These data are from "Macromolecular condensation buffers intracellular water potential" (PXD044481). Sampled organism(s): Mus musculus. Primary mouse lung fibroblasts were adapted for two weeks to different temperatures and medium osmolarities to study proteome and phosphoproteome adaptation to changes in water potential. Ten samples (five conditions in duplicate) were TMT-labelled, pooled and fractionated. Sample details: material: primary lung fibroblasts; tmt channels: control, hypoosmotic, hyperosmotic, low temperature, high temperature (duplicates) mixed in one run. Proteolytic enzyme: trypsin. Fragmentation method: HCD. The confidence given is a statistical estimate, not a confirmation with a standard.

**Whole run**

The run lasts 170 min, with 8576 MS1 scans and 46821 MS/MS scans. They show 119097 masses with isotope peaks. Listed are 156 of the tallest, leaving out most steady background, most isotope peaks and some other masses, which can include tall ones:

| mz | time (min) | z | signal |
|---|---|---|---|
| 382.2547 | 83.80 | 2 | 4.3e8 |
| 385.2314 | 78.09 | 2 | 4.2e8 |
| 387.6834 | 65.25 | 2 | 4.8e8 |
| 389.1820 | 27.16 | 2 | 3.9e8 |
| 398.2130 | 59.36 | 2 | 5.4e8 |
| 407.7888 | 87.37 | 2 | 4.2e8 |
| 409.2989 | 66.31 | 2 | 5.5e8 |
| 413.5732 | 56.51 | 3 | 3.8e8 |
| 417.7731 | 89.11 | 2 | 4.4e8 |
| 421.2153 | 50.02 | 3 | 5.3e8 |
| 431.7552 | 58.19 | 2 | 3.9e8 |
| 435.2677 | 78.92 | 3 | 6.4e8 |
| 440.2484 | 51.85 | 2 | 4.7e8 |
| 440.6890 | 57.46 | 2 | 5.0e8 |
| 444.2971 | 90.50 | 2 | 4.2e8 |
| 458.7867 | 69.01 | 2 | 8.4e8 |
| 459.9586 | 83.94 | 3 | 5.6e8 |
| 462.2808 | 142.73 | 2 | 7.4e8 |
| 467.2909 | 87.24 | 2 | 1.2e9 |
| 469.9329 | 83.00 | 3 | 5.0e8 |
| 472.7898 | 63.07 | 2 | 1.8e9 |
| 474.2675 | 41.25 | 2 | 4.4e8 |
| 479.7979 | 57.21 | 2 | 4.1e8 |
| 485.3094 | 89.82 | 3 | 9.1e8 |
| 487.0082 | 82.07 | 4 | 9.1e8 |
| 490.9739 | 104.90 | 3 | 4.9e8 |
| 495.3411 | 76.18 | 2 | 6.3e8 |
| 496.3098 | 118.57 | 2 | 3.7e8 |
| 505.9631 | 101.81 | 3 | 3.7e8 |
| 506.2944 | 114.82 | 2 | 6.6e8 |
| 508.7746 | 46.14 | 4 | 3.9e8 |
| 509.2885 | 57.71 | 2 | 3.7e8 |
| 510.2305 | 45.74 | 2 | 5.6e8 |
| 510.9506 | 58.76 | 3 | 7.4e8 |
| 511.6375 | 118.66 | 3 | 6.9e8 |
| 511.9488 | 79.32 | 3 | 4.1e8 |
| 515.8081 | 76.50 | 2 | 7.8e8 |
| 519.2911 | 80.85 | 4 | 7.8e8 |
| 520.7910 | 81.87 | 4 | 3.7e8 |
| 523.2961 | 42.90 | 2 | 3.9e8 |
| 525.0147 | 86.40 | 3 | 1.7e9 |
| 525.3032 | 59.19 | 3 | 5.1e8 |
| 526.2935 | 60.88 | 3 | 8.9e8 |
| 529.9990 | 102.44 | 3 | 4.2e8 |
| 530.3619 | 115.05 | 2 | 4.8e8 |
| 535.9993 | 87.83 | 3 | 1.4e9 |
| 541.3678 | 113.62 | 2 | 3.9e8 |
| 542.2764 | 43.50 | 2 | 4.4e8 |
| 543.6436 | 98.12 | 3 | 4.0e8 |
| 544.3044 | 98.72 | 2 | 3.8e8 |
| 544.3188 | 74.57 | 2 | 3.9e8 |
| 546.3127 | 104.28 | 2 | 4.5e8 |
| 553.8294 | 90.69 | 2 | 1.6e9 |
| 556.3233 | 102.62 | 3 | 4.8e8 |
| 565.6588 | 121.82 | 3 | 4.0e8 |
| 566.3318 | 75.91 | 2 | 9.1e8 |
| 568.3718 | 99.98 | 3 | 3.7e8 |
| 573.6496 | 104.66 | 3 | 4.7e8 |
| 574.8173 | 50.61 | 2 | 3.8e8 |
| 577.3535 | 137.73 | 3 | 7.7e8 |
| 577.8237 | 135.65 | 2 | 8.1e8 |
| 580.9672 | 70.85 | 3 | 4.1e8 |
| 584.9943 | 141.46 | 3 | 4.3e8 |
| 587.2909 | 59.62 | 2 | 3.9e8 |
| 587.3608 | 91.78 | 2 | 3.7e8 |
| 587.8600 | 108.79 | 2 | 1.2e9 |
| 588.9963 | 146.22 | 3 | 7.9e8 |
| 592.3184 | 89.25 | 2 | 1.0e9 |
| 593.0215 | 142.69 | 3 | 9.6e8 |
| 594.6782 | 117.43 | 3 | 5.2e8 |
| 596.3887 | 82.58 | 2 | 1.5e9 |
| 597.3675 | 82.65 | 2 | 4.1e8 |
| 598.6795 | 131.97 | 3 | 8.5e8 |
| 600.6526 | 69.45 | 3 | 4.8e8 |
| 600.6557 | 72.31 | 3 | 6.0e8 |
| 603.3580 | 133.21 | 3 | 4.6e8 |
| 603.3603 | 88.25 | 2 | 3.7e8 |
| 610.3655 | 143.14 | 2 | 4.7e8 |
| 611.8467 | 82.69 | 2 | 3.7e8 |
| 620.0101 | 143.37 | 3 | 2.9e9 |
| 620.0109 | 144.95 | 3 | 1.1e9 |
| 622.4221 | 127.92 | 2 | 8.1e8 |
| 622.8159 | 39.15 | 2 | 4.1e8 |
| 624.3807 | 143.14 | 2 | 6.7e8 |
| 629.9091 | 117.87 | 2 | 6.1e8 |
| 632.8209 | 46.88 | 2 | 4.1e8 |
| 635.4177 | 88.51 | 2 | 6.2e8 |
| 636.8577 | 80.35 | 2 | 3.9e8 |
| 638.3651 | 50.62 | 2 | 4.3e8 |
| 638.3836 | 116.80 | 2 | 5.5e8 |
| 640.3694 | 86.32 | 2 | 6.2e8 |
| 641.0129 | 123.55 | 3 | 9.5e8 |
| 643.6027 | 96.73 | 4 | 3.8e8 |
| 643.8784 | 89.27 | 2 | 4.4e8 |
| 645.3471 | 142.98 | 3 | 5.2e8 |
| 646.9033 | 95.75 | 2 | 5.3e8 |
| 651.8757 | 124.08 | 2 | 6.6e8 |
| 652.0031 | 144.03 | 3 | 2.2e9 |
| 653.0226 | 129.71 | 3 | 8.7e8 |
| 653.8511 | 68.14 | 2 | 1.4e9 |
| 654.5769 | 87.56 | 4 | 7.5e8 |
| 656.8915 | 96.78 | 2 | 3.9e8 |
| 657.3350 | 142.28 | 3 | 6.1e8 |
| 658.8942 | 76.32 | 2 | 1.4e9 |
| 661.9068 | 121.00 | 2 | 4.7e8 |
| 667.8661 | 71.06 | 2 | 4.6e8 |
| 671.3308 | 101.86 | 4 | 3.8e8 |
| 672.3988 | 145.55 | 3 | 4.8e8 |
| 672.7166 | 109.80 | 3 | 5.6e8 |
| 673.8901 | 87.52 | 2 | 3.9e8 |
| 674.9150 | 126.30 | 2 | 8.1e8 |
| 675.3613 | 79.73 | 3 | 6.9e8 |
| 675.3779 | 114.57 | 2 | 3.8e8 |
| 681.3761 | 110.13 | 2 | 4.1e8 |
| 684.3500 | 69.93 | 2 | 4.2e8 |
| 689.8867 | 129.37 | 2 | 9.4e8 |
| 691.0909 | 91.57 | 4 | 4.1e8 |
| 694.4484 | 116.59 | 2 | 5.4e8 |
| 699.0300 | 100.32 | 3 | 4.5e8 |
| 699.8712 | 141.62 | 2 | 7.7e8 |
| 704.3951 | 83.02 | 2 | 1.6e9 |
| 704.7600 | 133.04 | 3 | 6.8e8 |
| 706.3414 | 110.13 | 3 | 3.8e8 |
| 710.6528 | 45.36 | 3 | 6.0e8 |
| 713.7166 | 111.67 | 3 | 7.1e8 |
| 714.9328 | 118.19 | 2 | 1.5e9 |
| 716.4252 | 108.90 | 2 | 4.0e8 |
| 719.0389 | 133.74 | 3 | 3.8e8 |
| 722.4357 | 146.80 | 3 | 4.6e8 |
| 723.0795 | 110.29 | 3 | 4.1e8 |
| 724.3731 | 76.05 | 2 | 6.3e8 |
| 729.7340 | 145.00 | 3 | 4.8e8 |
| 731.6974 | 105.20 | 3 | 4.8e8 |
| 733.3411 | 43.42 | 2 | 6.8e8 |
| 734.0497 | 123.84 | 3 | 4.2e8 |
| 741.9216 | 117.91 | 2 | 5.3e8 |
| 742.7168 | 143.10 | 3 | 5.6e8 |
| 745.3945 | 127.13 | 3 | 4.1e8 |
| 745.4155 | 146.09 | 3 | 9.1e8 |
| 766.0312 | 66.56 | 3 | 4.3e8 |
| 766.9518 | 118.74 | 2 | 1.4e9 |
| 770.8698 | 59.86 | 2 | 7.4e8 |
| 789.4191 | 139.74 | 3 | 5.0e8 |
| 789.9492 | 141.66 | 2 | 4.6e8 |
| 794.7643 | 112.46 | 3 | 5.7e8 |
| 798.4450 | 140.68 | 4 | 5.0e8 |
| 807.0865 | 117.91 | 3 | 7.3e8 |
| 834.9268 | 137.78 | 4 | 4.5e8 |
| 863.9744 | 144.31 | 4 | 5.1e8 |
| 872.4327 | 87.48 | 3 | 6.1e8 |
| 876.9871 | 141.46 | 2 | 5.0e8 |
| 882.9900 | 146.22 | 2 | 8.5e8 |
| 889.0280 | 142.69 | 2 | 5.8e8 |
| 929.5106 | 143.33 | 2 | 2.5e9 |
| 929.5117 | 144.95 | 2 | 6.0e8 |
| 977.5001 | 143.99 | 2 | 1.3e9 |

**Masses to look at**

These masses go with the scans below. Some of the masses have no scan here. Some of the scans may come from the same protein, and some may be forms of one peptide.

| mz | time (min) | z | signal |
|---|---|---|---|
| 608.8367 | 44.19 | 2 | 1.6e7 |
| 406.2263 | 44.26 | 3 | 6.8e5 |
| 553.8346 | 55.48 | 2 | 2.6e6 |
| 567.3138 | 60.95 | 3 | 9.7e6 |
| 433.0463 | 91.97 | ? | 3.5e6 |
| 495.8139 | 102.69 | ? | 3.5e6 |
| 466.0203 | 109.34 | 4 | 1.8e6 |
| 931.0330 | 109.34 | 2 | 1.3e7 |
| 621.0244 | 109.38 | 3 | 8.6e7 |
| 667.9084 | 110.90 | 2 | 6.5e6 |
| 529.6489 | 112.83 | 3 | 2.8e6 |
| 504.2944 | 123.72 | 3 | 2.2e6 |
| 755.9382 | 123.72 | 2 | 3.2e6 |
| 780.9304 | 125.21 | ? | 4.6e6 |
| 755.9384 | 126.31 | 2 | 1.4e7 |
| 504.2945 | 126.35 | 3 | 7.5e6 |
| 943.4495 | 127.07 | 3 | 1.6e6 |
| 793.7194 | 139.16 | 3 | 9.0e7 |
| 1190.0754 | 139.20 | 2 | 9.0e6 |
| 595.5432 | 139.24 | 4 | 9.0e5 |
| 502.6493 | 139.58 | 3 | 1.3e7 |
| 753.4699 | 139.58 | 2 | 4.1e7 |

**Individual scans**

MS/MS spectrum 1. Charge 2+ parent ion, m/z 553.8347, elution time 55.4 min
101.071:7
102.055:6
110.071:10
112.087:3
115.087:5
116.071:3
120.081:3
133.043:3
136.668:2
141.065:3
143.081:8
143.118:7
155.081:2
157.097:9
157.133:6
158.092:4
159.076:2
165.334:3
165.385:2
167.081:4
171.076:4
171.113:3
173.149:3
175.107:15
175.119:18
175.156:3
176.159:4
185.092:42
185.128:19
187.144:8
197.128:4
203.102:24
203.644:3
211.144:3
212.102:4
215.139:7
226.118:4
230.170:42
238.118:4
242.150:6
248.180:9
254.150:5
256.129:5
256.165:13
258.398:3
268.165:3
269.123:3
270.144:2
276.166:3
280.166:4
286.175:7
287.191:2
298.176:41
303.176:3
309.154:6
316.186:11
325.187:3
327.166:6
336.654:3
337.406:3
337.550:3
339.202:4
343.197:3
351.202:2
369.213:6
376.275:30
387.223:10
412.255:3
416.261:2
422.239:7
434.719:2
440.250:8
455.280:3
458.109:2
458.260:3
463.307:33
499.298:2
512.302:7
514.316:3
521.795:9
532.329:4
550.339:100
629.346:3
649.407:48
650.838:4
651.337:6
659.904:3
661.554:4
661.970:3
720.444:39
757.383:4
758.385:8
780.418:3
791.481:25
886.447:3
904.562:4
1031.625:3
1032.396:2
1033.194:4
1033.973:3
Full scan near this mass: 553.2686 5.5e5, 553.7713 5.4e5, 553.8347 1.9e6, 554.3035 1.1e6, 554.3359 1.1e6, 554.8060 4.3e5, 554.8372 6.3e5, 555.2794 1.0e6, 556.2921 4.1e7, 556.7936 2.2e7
Suggested sequence: TTLAAVSSK[+229.1629] 99%
Source protein: Trans-Golgi network integral membrane protein 1 (Tgoln1, Q62313) (or a close relative)
Fragment ions: y1 at 376.275; y2 at 463.307; y3 at 550.339; y4 at 649.407; y5 at 720.444; y6 at 791.481; y7 at 904.562; b2 at 203.102; b3 at 316.186; b4 at 387.223; b5 at 458.260; y3-H2O at 532.329; b2-H2O at 185.092; b3-H2O at 298.176; b4-H2O at 369.213; b5-H2O at 440.250; a2 at 175.107; internal AA-CO at 115.087; internal AA at 143.081; internal AV-CO at 143.118; internal LA-CO at 157.133; internal AV at 171.113; internal LA at 185.128; internal TL-CO at 187.144; internal TL-H2O at 197.128; internal TL at 215.139; internal AAV at 242.150; internal LAA at 256.165; internal TLA-H2O at 268.165; internal TLA at 286.175; whole tag at 230.170

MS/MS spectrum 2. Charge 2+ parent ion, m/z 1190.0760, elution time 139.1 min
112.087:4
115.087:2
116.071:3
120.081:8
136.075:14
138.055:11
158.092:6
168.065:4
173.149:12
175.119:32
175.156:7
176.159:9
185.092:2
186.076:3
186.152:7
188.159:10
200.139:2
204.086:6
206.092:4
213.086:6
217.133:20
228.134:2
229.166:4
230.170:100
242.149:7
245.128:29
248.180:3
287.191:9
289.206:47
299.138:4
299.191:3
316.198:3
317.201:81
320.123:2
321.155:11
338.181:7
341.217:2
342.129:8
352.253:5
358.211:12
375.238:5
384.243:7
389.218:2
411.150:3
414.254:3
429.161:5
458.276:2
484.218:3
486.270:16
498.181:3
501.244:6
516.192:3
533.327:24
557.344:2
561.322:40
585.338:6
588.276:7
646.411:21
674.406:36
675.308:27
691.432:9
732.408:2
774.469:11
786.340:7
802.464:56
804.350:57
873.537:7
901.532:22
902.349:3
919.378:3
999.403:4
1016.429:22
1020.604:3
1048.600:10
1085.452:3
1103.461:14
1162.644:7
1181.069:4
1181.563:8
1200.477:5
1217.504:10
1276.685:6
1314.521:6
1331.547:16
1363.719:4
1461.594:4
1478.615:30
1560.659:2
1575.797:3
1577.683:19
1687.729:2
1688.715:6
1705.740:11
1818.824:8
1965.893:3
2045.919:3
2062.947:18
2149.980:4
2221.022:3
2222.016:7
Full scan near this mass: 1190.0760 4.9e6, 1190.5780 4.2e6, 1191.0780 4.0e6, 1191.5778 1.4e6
Suggested sequence: [+229.1629]-SPFLQVFNNSPDESSYYR 99%
Source protein: Protein transport protein Sec23B (Sec23b, Q9D662) (or a close relative)
Fragment ions: y1 at 175.119; y2 at 338.181; y3 at 501.244; y4 at 588.276; y5 at 675.308; y6 at 804.350; y7 at 919.378; y8 at 1016.429; y9 at 1103.461; y10 at 1217.504; y11 at 1331.547; y12 at 1478.615; y13 at 1577.683; y14 at 1705.740; y15 at 1818.824; y16 at 1965.893; y17 at 2062.947; b1 at 317.201; b2 at 414.254; b3 at 561.322; b4 at 674.406; b5 at 802.464; b6 at 901.532; b7 at 1048.600; b8 at 1162.644; b9 at 1276.685; b10 at 1363.719; b12 at 1575.797; y1-NH3 at 158.092; y2-NH3 at 321.155; y3-NH3 at 484.218; y6-H2O at 786.340; y7-NH3 at 902.349; y8-NH3 at 999.403; y9-H2O at 1085.452; y10-NH3 at 1200.477; y11-NH3 at 1314.521; y12-NH3 at 1461.594; y13-NH3 at 1560.659; y14-H2O at 1687.729; y14-NH3 at 1688.715; y17-NH3 at 2045.919; a1 at 289.206; a3 at 533.327; a4 at 646.411; a5 at 774.469; a6 at 873.537; a7 at 1020.604; prec-H2O++ at 1181.069; prec-NH3++ at 1181.563; internal SP at 185.092; internal QV-CO at 200.139; internal PD at 213.086; internal PF-CO at 217.133; internal QV at 228.134; internal LQ at 242.149; internal PF at 245.128; internal LQV at 341.217; internal PDE at 342.129; internal PFL at 358.211; internal FLQ at 389.218; internal SPDE at 429.161; internal PFLQ at 486.270; internal PDESS at 516.192; internal PFLQV at 585.338; internal PFLQVF at 732.408; Imm-R-NH3 at 112.087; Imm-F at 120.081; Imm-Y at 136.075; whole tag at 230.170

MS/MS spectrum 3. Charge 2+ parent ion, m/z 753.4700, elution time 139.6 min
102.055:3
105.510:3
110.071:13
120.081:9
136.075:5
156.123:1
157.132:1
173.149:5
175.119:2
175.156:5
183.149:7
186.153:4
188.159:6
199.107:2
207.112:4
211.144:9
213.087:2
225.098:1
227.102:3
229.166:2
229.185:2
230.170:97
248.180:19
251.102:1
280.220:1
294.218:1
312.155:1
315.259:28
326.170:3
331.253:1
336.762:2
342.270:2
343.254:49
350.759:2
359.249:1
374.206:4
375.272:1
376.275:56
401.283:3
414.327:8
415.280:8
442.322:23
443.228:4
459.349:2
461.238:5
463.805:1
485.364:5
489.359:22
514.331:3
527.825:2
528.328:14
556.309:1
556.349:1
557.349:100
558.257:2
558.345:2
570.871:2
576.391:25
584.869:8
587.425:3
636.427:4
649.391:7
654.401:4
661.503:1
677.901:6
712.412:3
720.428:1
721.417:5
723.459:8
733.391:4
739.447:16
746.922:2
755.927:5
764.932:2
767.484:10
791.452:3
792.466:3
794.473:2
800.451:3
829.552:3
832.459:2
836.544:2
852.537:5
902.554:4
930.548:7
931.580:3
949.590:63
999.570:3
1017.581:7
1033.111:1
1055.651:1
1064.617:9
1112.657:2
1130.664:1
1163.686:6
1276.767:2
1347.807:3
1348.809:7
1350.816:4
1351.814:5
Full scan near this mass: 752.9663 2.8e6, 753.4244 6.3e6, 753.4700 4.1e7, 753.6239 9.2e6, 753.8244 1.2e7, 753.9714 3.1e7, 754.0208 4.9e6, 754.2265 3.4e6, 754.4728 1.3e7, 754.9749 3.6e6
Suggested sequence: [+229.1629]-LVDPLYSIK[+229.1629] 99%
Source protein: Glucosamine-6-phosphate deaminase 1 (Gnpda1, O88958)
Fragment ions: y1 at 376.275; y2 at 489.359; y3 at 576.391; y4 at 739.447; y5 at 852.537; y6 at 949.590; y7 at 1064.617; y8 at 1163.686; b1 at 343.254; b2 at 442.322; b3 at 557.349; b4 at 654.401; b5 at 767.484; b6 at 930.548; b7 at 1017.581; b8 at 1130.664; y1-NH3 at 359.249; y6-H2O at 931.580; b7-H2O at 999.570; b8-H2O at 1112.657; a1 at 315.259; a2 at 414.327; a6 at 902.554; internal PL-CO at 183.149; internal PL at 211.144; internal DP at 213.087; internal YS at 251.102; internal VDP at 312.155; internal DPL at 326.170; internal PLY at 374.206; internal PLYS at 461.238; Imm-Y at 136.075; whole tag at 230.170

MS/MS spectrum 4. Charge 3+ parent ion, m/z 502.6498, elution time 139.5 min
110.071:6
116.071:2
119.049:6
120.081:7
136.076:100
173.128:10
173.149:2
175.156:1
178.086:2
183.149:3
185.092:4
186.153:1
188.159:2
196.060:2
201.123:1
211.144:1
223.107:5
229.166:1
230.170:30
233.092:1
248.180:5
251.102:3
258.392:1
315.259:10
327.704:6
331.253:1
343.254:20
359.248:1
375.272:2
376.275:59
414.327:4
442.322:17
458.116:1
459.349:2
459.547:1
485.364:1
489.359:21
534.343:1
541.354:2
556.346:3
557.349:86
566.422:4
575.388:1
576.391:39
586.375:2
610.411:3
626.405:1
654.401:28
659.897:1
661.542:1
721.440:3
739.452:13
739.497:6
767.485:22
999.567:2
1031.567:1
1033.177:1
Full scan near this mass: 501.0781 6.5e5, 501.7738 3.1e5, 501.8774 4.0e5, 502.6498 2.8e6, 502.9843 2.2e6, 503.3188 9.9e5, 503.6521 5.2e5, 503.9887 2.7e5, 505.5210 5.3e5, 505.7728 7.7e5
Same neutral mass as scan 3, at another charge and at about the same time. The peaks in common include that scan's b2, b3, b4, b5, y1, y2, y3 and y4.
Suggested sequence: [+229.1629]-LVDPLYSIK[+229.1629] 99%
Source protein: Glucosamine-6-phosphate deaminase 1 (Gnpda1, O88958)
Fragment ions: y1 at 376.275; y2 at 489.359; y3 at 576.391; y4 at 739.452; b1 at 343.254; b2 at 442.322; b3 at 557.349; b4 at 654.401; b5 at 767.485; y1-NH3 at 359.248; y4-H2O at 721.440; b7-H2O at 999.567; a1 at 315.259; a2 at 414.327; a4 at 626.405; internal SI-CO at 173.128; internal PL-CO at 183.149; internal SI at 201.123; internal PL at 211.144; internal YS-CO at 223.107; internal YS-H2O at 233.092; internal YS at 251.102; Imm-Y at 136.076; whole tag at 230.170

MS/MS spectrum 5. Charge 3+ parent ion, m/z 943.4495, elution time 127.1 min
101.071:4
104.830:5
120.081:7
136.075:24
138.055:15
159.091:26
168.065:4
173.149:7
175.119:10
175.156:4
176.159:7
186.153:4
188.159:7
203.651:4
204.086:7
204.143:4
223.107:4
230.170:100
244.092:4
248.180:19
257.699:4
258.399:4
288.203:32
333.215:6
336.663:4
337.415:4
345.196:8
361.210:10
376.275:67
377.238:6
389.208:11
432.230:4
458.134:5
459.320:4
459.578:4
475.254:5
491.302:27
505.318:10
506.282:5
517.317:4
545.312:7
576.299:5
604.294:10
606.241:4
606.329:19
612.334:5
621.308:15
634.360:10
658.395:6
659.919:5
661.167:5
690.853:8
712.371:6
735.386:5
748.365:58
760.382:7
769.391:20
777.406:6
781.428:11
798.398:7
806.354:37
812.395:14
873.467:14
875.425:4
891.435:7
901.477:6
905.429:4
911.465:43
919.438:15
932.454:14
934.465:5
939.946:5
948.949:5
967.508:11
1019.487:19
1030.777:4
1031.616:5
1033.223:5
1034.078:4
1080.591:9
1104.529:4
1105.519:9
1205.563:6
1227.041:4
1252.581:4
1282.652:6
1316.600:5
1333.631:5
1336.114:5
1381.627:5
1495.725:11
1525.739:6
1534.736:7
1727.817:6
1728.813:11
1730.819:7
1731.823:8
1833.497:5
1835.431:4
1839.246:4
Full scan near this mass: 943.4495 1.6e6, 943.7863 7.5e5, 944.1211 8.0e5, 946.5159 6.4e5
Suggested sequence: [+229.1629]-FEDRIPTYEDQWSYYDDK[+229.1629] 99%
Source protein: Tight junction protein 1 (Tjp1, P39447)
Fragment ions: y1 at 376.275; y2 at 491.302; y3 at 606.329; y4 at 769.391; y5 at 932.454; y6 at 1019.487; y7 at 1205.563; y8 at 1333.631; y15++ at 1104.529; b1 at 377.238; b2 at 506.282; b3 at 621.308; b4 at 777.406; b4++ at 389.208; b9++ at 690.853; b10 at 1495.725; b10++ at 748.365; b11++ at 812.395; b12++ at 905.429; b13++ at 948.949; b17++ at 1227.041; y8-NH3 at 1316.600; b4-NH3 at 760.382; b5-NH3 at 873.467; b13-H2O++ at 939.946; internal PTYED at 606.241; Imm-Q at 101.071; Imm-F at 120.081; Imm-Y at 136.075; Imm-W at 159.091; whole tag at 230.170
Likely interfering peptide: [+229.1629]-MNESDIWFEEK[+229.1629] (2+), giving b2 at 475.254; y2 at 505.318; b3 at 604.294; y3 at 634.360; y4 at 781.428; b5 at 806.354; b6 at 919.438; y5 at 967.508; y6 at 1080.591; b7 at 1105.519; b8 at 1252.581; y8 at 1282.652; b9 at 1381.627; y10 at 1525.739

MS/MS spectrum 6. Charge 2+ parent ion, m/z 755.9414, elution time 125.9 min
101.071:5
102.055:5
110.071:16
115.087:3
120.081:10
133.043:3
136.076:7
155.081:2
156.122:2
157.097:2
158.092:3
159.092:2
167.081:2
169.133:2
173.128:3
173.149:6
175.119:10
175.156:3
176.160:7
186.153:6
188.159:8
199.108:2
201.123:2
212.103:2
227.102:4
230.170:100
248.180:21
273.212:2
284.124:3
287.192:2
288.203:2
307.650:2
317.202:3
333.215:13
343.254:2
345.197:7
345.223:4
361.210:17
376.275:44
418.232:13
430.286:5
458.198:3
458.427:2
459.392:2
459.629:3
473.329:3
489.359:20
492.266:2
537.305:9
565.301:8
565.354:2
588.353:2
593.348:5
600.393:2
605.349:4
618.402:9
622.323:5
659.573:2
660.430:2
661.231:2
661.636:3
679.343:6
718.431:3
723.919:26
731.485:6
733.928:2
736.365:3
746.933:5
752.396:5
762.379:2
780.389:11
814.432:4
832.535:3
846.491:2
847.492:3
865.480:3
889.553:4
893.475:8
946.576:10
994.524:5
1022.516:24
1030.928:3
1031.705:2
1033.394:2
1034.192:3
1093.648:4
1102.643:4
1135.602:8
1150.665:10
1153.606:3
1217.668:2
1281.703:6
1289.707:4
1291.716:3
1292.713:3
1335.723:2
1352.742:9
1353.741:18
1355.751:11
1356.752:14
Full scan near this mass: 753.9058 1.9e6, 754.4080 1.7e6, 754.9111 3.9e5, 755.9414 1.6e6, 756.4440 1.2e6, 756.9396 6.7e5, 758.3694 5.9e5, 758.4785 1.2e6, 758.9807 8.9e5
Suggested sequence: [+229.1629]-MGFGGTLEIK[+229.1629] 99%
Source protein: Protein transport protein Sec23A (Sec23a, Q01405)
Fragment ions: y1 at 376.275; y2 at 489.359; y3 at 618.402; y4 at 731.485; y5 at 832.535; y6 at 889.553; y7 at 946.576; y8 at 1093.648; y9 at 1150.665; b1 at 361.210; b2 at 418.232; b3 at 565.301; b4 at 622.323; b5 at 679.343; b6 at 780.389; b7 at 893.475; b8 at 1022.516; b9 at 1135.602; y3-H2O at 600.393; b6-H2O at 762.379; a1 at 333.215; a3 at 537.305; a6 at 752.396; a7 at 865.480; a8 at 994.524; prec-H2O++ at 746.933; Imm-E at 102.055; Imm-F at 120.081; whole tag at 230.170

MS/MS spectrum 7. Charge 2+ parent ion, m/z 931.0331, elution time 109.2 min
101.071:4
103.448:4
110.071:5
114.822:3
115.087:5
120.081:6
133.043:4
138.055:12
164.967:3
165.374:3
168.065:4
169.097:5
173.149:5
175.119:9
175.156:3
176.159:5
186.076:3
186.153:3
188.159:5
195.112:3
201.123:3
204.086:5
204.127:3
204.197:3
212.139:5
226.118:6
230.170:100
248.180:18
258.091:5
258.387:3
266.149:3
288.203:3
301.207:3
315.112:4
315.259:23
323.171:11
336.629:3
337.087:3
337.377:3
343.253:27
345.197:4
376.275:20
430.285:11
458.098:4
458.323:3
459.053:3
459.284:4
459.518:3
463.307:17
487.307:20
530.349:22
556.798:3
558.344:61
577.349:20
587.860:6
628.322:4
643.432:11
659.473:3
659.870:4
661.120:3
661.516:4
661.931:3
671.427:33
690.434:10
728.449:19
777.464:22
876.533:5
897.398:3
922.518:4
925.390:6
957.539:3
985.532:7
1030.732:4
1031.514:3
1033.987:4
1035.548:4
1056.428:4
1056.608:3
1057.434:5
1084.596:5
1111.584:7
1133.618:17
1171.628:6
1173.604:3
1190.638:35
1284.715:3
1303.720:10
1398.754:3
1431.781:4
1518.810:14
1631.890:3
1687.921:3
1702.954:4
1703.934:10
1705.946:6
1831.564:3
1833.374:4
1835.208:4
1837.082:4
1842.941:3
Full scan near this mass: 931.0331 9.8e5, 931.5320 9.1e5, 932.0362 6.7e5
Suggested sequence: [+229.1629]-ISGAIGPC[+57.0215]VSLNSK[+229.1629] 99%
Source protein: Protein transport protein Sec23A (Sec23a, Q01405)
Fragment ions: y1 at 376.275; y2 at 463.307; y3 at 577.349; y4 at 690.434; y5 at 777.464; y6 at 876.533; y8 at 1133.618; y9 at 1190.638; y10 at 1303.720; y12 at 1431.781; y13 at 1518.810; b1 at 343.253; b2 at 430.285; b3 at 487.307; b4 at 558.344; b5 at 671.427; b6 at 728.449; b8 at 985.532; b9 at 1084.596; b10 at 1171.628; b11 at 1284.715; b12 at 1398.754; y9-NH3 at 1173.604; a1 at 315.259; a4 at 530.349; a5 at 643.432; a8 at 957.539; a9 at 1056.608; prec-NH3++ at 922.518; internal SL at 201.123; internal PC[+57.0215] at 258.091; internal GPC[+57.0215] at 315.112; Imm-C(cam) at 133.043; whole tag at 230.170

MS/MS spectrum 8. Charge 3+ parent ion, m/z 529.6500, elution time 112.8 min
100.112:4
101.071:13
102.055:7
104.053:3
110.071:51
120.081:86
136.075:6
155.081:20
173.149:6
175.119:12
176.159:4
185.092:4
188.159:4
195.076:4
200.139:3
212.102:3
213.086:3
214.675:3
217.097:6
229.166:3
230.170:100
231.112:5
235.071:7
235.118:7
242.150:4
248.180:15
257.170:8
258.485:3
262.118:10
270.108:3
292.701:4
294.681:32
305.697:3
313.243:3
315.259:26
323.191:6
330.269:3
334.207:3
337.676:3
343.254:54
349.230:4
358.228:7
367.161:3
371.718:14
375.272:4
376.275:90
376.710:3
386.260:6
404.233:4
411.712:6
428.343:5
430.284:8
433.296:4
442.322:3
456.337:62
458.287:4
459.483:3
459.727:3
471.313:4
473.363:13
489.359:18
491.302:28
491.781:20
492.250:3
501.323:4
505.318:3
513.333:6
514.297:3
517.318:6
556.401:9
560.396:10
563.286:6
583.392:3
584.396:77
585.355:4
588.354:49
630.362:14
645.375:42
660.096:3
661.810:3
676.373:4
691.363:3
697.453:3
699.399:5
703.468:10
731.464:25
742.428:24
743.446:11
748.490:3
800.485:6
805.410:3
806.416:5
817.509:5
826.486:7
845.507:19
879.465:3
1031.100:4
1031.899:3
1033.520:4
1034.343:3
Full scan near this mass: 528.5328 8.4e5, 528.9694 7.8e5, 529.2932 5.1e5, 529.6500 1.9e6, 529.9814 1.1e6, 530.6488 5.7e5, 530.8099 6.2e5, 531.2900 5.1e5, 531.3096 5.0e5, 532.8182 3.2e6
Suggested sequence: [+229.1629]-IIQFNPGPDK[+229.1629] 99%
Source protein: Glucosamine-6-phosphate deaminase 1 (Gnpda1, O88958)
Fragment ions: y1 at 376.275; y2 at 491.302; y3 at 588.354; y3++ at 294.681; y4 at 645.375; y4++ at 323.191; y5 at 742.428; y5++ at 371.718; b1 at 343.254; b2 at 456.337; b3 at 584.396; b4 at 731.464; b5 at 845.507; a1 at 315.259; a2 at 428.343; a3 at 556.401; a4 at 703.468; a5 at 817.509; internal PG at 155.081; internal PD-CO at 185.092; internal NP at 212.102; internal PD at 213.086; internal IQ at 242.150; internal FN at 262.118; internal GPD at 270.108; internal PGPD at 367.161; Imm-Q at 101.071; Imm-F at 120.081; whole tag at 230.170

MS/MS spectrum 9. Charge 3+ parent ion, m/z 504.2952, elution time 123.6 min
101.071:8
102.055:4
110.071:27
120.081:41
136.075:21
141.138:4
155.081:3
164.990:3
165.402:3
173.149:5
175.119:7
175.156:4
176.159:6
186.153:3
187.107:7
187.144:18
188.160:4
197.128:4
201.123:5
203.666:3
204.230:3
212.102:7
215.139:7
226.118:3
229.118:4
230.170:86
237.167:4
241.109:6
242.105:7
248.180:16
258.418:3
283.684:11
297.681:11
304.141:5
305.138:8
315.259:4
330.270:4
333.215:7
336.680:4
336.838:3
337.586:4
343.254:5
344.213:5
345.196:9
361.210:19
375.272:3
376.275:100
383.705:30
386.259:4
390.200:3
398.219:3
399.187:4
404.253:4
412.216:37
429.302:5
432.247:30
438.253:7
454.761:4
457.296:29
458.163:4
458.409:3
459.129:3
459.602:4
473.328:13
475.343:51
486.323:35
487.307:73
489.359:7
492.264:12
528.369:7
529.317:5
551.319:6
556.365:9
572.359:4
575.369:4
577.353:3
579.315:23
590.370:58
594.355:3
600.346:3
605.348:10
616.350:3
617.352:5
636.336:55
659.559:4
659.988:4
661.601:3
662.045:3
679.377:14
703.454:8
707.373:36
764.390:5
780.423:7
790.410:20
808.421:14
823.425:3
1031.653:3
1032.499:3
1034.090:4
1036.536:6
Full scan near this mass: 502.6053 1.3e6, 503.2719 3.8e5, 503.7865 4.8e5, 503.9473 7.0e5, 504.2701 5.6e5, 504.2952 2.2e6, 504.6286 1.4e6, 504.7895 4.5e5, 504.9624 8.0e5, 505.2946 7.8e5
Suggested sequence: [+229.1629]-MAFGATLDVK[+229.1629] 99%
Source protein: Protein transport protein Sec23B (Sec23b, Q9D662)
Fragment ions: y1 at 376.275; y2 at 475.343; y3 at 590.370; y4 at 703.454; b1 at 361.210; b2 at 432.247; b3 at 579.315; b4 at 636.336; b5 at 707.373; b6 at 808.421; b8 at 1036.536; y3-H2O at 572.359; b6-H2O at 790.410; a1 at 333.215; a2 at 404.253; a3 at 551.319; a5 at 679.377; a6 at 780.423; Imm-F at 120.081; whole tag at 230.170

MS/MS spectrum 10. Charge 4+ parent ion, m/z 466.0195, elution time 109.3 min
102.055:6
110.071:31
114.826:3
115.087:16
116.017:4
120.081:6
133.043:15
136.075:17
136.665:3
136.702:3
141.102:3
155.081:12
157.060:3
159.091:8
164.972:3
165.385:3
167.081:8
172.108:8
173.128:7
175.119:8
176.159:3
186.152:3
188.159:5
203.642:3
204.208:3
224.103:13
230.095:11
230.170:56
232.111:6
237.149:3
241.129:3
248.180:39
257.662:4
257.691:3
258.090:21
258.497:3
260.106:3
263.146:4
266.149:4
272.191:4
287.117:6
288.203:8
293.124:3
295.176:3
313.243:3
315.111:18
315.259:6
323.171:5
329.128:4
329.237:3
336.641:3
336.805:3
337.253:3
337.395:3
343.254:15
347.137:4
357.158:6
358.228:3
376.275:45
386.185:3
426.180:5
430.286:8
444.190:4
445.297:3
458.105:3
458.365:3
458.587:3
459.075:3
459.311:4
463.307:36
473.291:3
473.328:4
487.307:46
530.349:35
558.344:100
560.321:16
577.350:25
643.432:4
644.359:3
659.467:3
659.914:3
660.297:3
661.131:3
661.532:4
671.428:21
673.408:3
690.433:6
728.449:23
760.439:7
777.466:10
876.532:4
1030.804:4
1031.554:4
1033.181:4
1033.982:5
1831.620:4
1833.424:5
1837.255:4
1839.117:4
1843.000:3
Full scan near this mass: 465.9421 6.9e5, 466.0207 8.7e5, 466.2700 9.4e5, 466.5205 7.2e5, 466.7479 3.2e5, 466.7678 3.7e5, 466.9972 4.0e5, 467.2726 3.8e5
The same neutral mass as scan 7, at another charge and at about the same time. Recurring here: scan 7's b5, b6, y1, y2, y3, y4, y5 and y6.
Suggested sequence: [+229.1629]-ISGAIGPC[+57.0215]VSLNSK[+229.1629] 99%
Source protein: Protein transport protein Sec23A (Sec23a, Q01405)
Fragment ions: y1 at 376.275; y2 at 463.307; y3 at 577.350; y4 at 690.433; y5 at 777.466; y6 at 876.532; b1 at 343.254; b2 at 430.286; b3 at 487.307; b4 at 558.344; b5 at 671.428; b6 at 728.449; y2-H2O at 445.297; y3-NH3 at 560.321; y4-NH3 at 673.408; y5-NH3 at 760.439; a1 at 315.259; a3 at 459.311; a4 at 530.349; a5 at 643.432; internal GP at 155.081; internal PC[+57.0215]-CO at 230.095; internal C[+57.0215]V-CO at 232.111; internal PC[+57.0215] at 258.090; internal C[+57.0215]V at 260.106; internal GPC[+57.0215] at 315.111; internal C[+57.0215]VS-H2O at 329.128; internal C[+57.0215]VS at 347.137; internal PC[+57.0215]V at 357.158; internal PC[+57.0215]VS at 444.190; Imm-C(cam) at 133.043; whole tag at 230.170

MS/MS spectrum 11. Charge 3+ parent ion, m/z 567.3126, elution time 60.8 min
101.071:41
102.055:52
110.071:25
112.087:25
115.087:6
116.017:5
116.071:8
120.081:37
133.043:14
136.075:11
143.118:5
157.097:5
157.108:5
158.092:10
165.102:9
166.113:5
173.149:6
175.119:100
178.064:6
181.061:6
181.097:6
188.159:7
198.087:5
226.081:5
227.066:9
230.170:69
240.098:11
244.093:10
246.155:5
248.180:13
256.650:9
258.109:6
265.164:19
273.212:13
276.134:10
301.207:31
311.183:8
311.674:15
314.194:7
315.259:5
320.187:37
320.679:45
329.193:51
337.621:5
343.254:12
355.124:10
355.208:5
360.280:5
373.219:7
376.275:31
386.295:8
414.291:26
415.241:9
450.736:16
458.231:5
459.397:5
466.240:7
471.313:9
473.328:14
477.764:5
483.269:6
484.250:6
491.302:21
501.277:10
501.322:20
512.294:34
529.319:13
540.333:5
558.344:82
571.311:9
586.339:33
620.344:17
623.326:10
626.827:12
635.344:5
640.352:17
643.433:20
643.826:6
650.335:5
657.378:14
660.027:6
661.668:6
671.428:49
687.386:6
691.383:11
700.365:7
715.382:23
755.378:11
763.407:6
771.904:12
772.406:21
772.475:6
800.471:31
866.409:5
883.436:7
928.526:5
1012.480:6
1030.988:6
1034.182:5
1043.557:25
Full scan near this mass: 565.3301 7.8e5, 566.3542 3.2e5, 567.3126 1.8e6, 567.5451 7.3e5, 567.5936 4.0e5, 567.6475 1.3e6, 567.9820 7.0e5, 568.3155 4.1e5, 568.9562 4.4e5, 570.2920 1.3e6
Suggested sequence: [+229.1629]-AISGLEQDQPTRR 99%
Source protein: Zinc finger protein ZPR1 (Zpr1, Q62384)
Fragment ions: y1 at 175.119; y2++ at 166.113; y4 at 529.319; y4++ at 265.164; y5 at 657.378; y5++ at 329.193; y6 at 772.406; y7++ at 450.736; y11++ at 643.826; y12++ at 700.365; b1 at 301.207; b2 at 414.291; b3 at 501.322; b4 at 558.344; b5 at 671.428; b6 at 800.471; b7 at 928.526; b8 at 1043.557; b12++ at 763.407; y1-H2O at 157.108; y1-NH3 at 158.092; y2-NH3 at 314.194; y3-NH3 at 415.241; y4-NH3 at 512.294; y4-NH3++ at 256.650; y5-NH3 at 640.352; y5-H2O++ at 320.187; y5-NH3++ at 320.679; y6-NH3 at 755.378; y7-NH3 at 883.436; y8-NH3 at 1012.480; b4-H2O at 540.333; a1 at 273.212; a2 at 386.295; a3 at 473.328; a5 at 643.433; a6 at 772.475; internal EQ-H2O at 240.098; internal QD at 244.093; internal EQ at 258.109; internal PTR at 355.208; internal QPTR at 483.269; Imm-Q at 101.071; Imm-E at 102.055; Imm-R-NH3 at 112.087; whole tag at 230.170

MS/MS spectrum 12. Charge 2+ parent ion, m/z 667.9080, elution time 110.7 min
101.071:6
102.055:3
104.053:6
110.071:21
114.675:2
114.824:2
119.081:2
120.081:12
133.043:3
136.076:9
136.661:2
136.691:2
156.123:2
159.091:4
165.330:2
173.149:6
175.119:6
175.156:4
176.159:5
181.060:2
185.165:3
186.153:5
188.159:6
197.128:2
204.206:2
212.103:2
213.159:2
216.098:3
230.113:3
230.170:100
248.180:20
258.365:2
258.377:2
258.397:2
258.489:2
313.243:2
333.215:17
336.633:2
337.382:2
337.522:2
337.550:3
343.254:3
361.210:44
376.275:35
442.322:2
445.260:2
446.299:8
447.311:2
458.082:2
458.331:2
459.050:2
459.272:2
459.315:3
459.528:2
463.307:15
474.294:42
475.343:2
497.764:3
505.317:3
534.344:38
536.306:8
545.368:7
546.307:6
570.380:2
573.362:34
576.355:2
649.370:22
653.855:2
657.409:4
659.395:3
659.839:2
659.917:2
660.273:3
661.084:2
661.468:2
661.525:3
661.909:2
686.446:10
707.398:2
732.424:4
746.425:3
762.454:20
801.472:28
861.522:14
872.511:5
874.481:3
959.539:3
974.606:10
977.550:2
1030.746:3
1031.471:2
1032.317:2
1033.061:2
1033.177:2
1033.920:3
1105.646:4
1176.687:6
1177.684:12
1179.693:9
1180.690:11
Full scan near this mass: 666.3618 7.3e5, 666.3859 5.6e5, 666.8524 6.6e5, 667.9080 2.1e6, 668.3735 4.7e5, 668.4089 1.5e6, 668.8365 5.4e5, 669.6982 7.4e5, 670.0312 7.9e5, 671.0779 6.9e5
Suggested sequence: [+229.1629]-MLVIDASK[+229.1629] 99%
Source protein: Mitogen-activated protein kinase 8 (Mapk8, Q91Y86)
Fragment ions: y1 at 376.275; y2 at 463.307; y3 at 534.344; y4 at 649.370; y5 at 762.454; y6 at 861.522; y7 at 974.606; b1 at 361.210; b2 at 474.294; b3 at 573.362; b4 at 686.446; b5 at 801.472; b6 at 872.511; b7 at 959.539; a1 at 333.215; a2 at 446.299; a3 at 545.368; prec-NH3++ at 659.395; internal LV-CO at 185.165; internal LV at 213.159; Imm-M at 104.053; whole tag at 230.170

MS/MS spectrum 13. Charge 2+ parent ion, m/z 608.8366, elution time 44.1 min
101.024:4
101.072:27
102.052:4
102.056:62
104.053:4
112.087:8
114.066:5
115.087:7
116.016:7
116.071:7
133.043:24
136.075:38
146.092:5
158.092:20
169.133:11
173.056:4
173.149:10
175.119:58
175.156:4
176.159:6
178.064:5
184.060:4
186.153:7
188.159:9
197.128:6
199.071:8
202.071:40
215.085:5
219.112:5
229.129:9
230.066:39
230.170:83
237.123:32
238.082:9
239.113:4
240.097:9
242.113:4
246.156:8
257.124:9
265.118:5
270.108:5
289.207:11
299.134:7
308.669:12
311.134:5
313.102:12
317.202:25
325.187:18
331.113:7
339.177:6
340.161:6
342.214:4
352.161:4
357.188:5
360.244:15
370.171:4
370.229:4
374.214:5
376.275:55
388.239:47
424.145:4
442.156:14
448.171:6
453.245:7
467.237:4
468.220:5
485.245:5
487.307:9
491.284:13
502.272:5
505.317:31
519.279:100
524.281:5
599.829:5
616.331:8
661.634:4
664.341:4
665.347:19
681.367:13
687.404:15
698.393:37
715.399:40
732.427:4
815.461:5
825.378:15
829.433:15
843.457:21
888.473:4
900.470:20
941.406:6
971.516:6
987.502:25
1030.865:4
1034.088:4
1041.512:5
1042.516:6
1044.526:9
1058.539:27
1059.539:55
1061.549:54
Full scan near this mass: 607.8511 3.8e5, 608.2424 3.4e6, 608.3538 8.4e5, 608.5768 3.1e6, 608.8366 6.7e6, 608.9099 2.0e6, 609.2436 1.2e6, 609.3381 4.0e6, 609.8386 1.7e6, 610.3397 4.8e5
Suggested sequence: [+229.1629]-SAMPVQQAR 99%
Source protein: Protein transport protein Sec23B (Sec23b, Q9D662)
Fragment ions: y1 at 175.119; y2 at 246.156; y3 at 374.214; y4 at 502.272; y6 at 698.393; y7 at 829.433; y8 at 900.470; b1 at 317.202; b2 at 388.239; b3 at 519.279; b4 at 616.331; b5 at 715.399; b6 at 843.457; b7 at 971.516; y1-NH3 at 158.092; y2-NH3 at 229.129; y3-NH3 at 357.188; y4-NH3 at 485.245; y6-NH3 at 681.367; b2-H2O at 370.229; a1 at 289.207; a2 at 360.244; a3 at 491.284; a5 at 687.404; a6 at 815.461; prec-H2O++ at 599.829; internal PVQ at 325.187; internal PVQQ at 453.245; internal PVQQA at 524.281; Imm-Q at 101.072; Imm-M at 104.053; Imm-R-NH3 at 112.087; whole tag at 230.170

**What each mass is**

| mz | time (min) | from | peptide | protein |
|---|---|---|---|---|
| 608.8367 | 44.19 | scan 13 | [+229.1629]-SAMPVQQAR | Sec23b |
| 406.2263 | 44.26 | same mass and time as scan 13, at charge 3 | [+229.1629]-SAMPVQQAR | Sec23b |
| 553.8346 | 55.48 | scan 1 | TTLAAVSSK[+229.1629] | Tgoln1 (or a close relative) |
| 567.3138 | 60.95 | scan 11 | [+229.1629]-AISGLEQDQPTRR | Zpr1 |
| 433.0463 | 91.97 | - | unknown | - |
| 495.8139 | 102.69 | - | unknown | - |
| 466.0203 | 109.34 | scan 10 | [+229.1629]-ISGAIGPC[+57.0215]VSLNSK[+229.1629] | Sec23a |
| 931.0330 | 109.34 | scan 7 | [+229.1629]-ISGAIGPC[+57.0215]VSLNSK[+229.1629] | Sec23a |
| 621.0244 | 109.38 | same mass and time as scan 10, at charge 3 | [+229.1629]-ISGAIGPC[+57.0215]VSLNSK[+229.1629] | Sec23a |
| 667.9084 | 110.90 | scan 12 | [+229.1629]-MLVIDASK[+229.1629] | Mapk8 |
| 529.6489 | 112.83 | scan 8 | [+229.1629]-IIQFNPGPDK[+229.1629] | Gnpda1 |
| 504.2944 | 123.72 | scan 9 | [+229.1629]-MAFGATLDVK[+229.1629] | Sec23b |
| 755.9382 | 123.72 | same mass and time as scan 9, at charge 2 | [+229.1629]-MAFGATLDVK[+229.1629] | Sec23b |
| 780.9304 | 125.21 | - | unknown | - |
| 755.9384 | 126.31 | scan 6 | [+229.1629]-MGFGGTLEIK[+229.1629] | Sec23a |
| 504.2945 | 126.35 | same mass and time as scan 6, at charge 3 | [+229.1629]-MGFGGTLEIK[+229.1629] | Sec23a |
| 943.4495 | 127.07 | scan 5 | [+229.1629]-FEDRIPTYEDQWSYYDDK[+229.1629] | Tjp1 |
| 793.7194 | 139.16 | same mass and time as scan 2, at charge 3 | [+229.1629]-SPFLQVFNNSPDESSYYR | Sec23b (or a close relative) |
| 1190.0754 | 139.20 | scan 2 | [+229.1629]-SPFLQVFNNSPDESSYYR | Sec23b (or a close relative) |
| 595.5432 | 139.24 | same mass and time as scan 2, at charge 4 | [+229.1629]-SPFLQVFNNSPDESSYYR | Sec23b (or a close relative) |
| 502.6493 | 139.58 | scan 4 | [+229.1629]-LVDPLYSIK[+229.1629] | Gnpda1 |
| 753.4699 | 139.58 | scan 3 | [+229.1629]-LVDPLYSIK[+229.1629] | Gnpda1 |

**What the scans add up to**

- Scans 2, 9 and 13: 3 peptides of Protein transport protein Sec23B (Sec23b, Q9D662). These scans cover residues 209-217, 402-411 and 589-606 of its 767 residues. 1 of the peptides could also come from a close relative.
- Scans 3, 4 and 8: 2 peptides of Glucosamine-6-phosphate deaminase 1 (Gnpda1, O88958). These scans cover residues 24-33 and 265-273 of its 289 residues.
- Scans 6, 7 and 10: 2 peptides of Protein transport protein Sec23A (Sec23a, Q01405). These scans cover residues 400-409 and 416-429 of its 765 residues.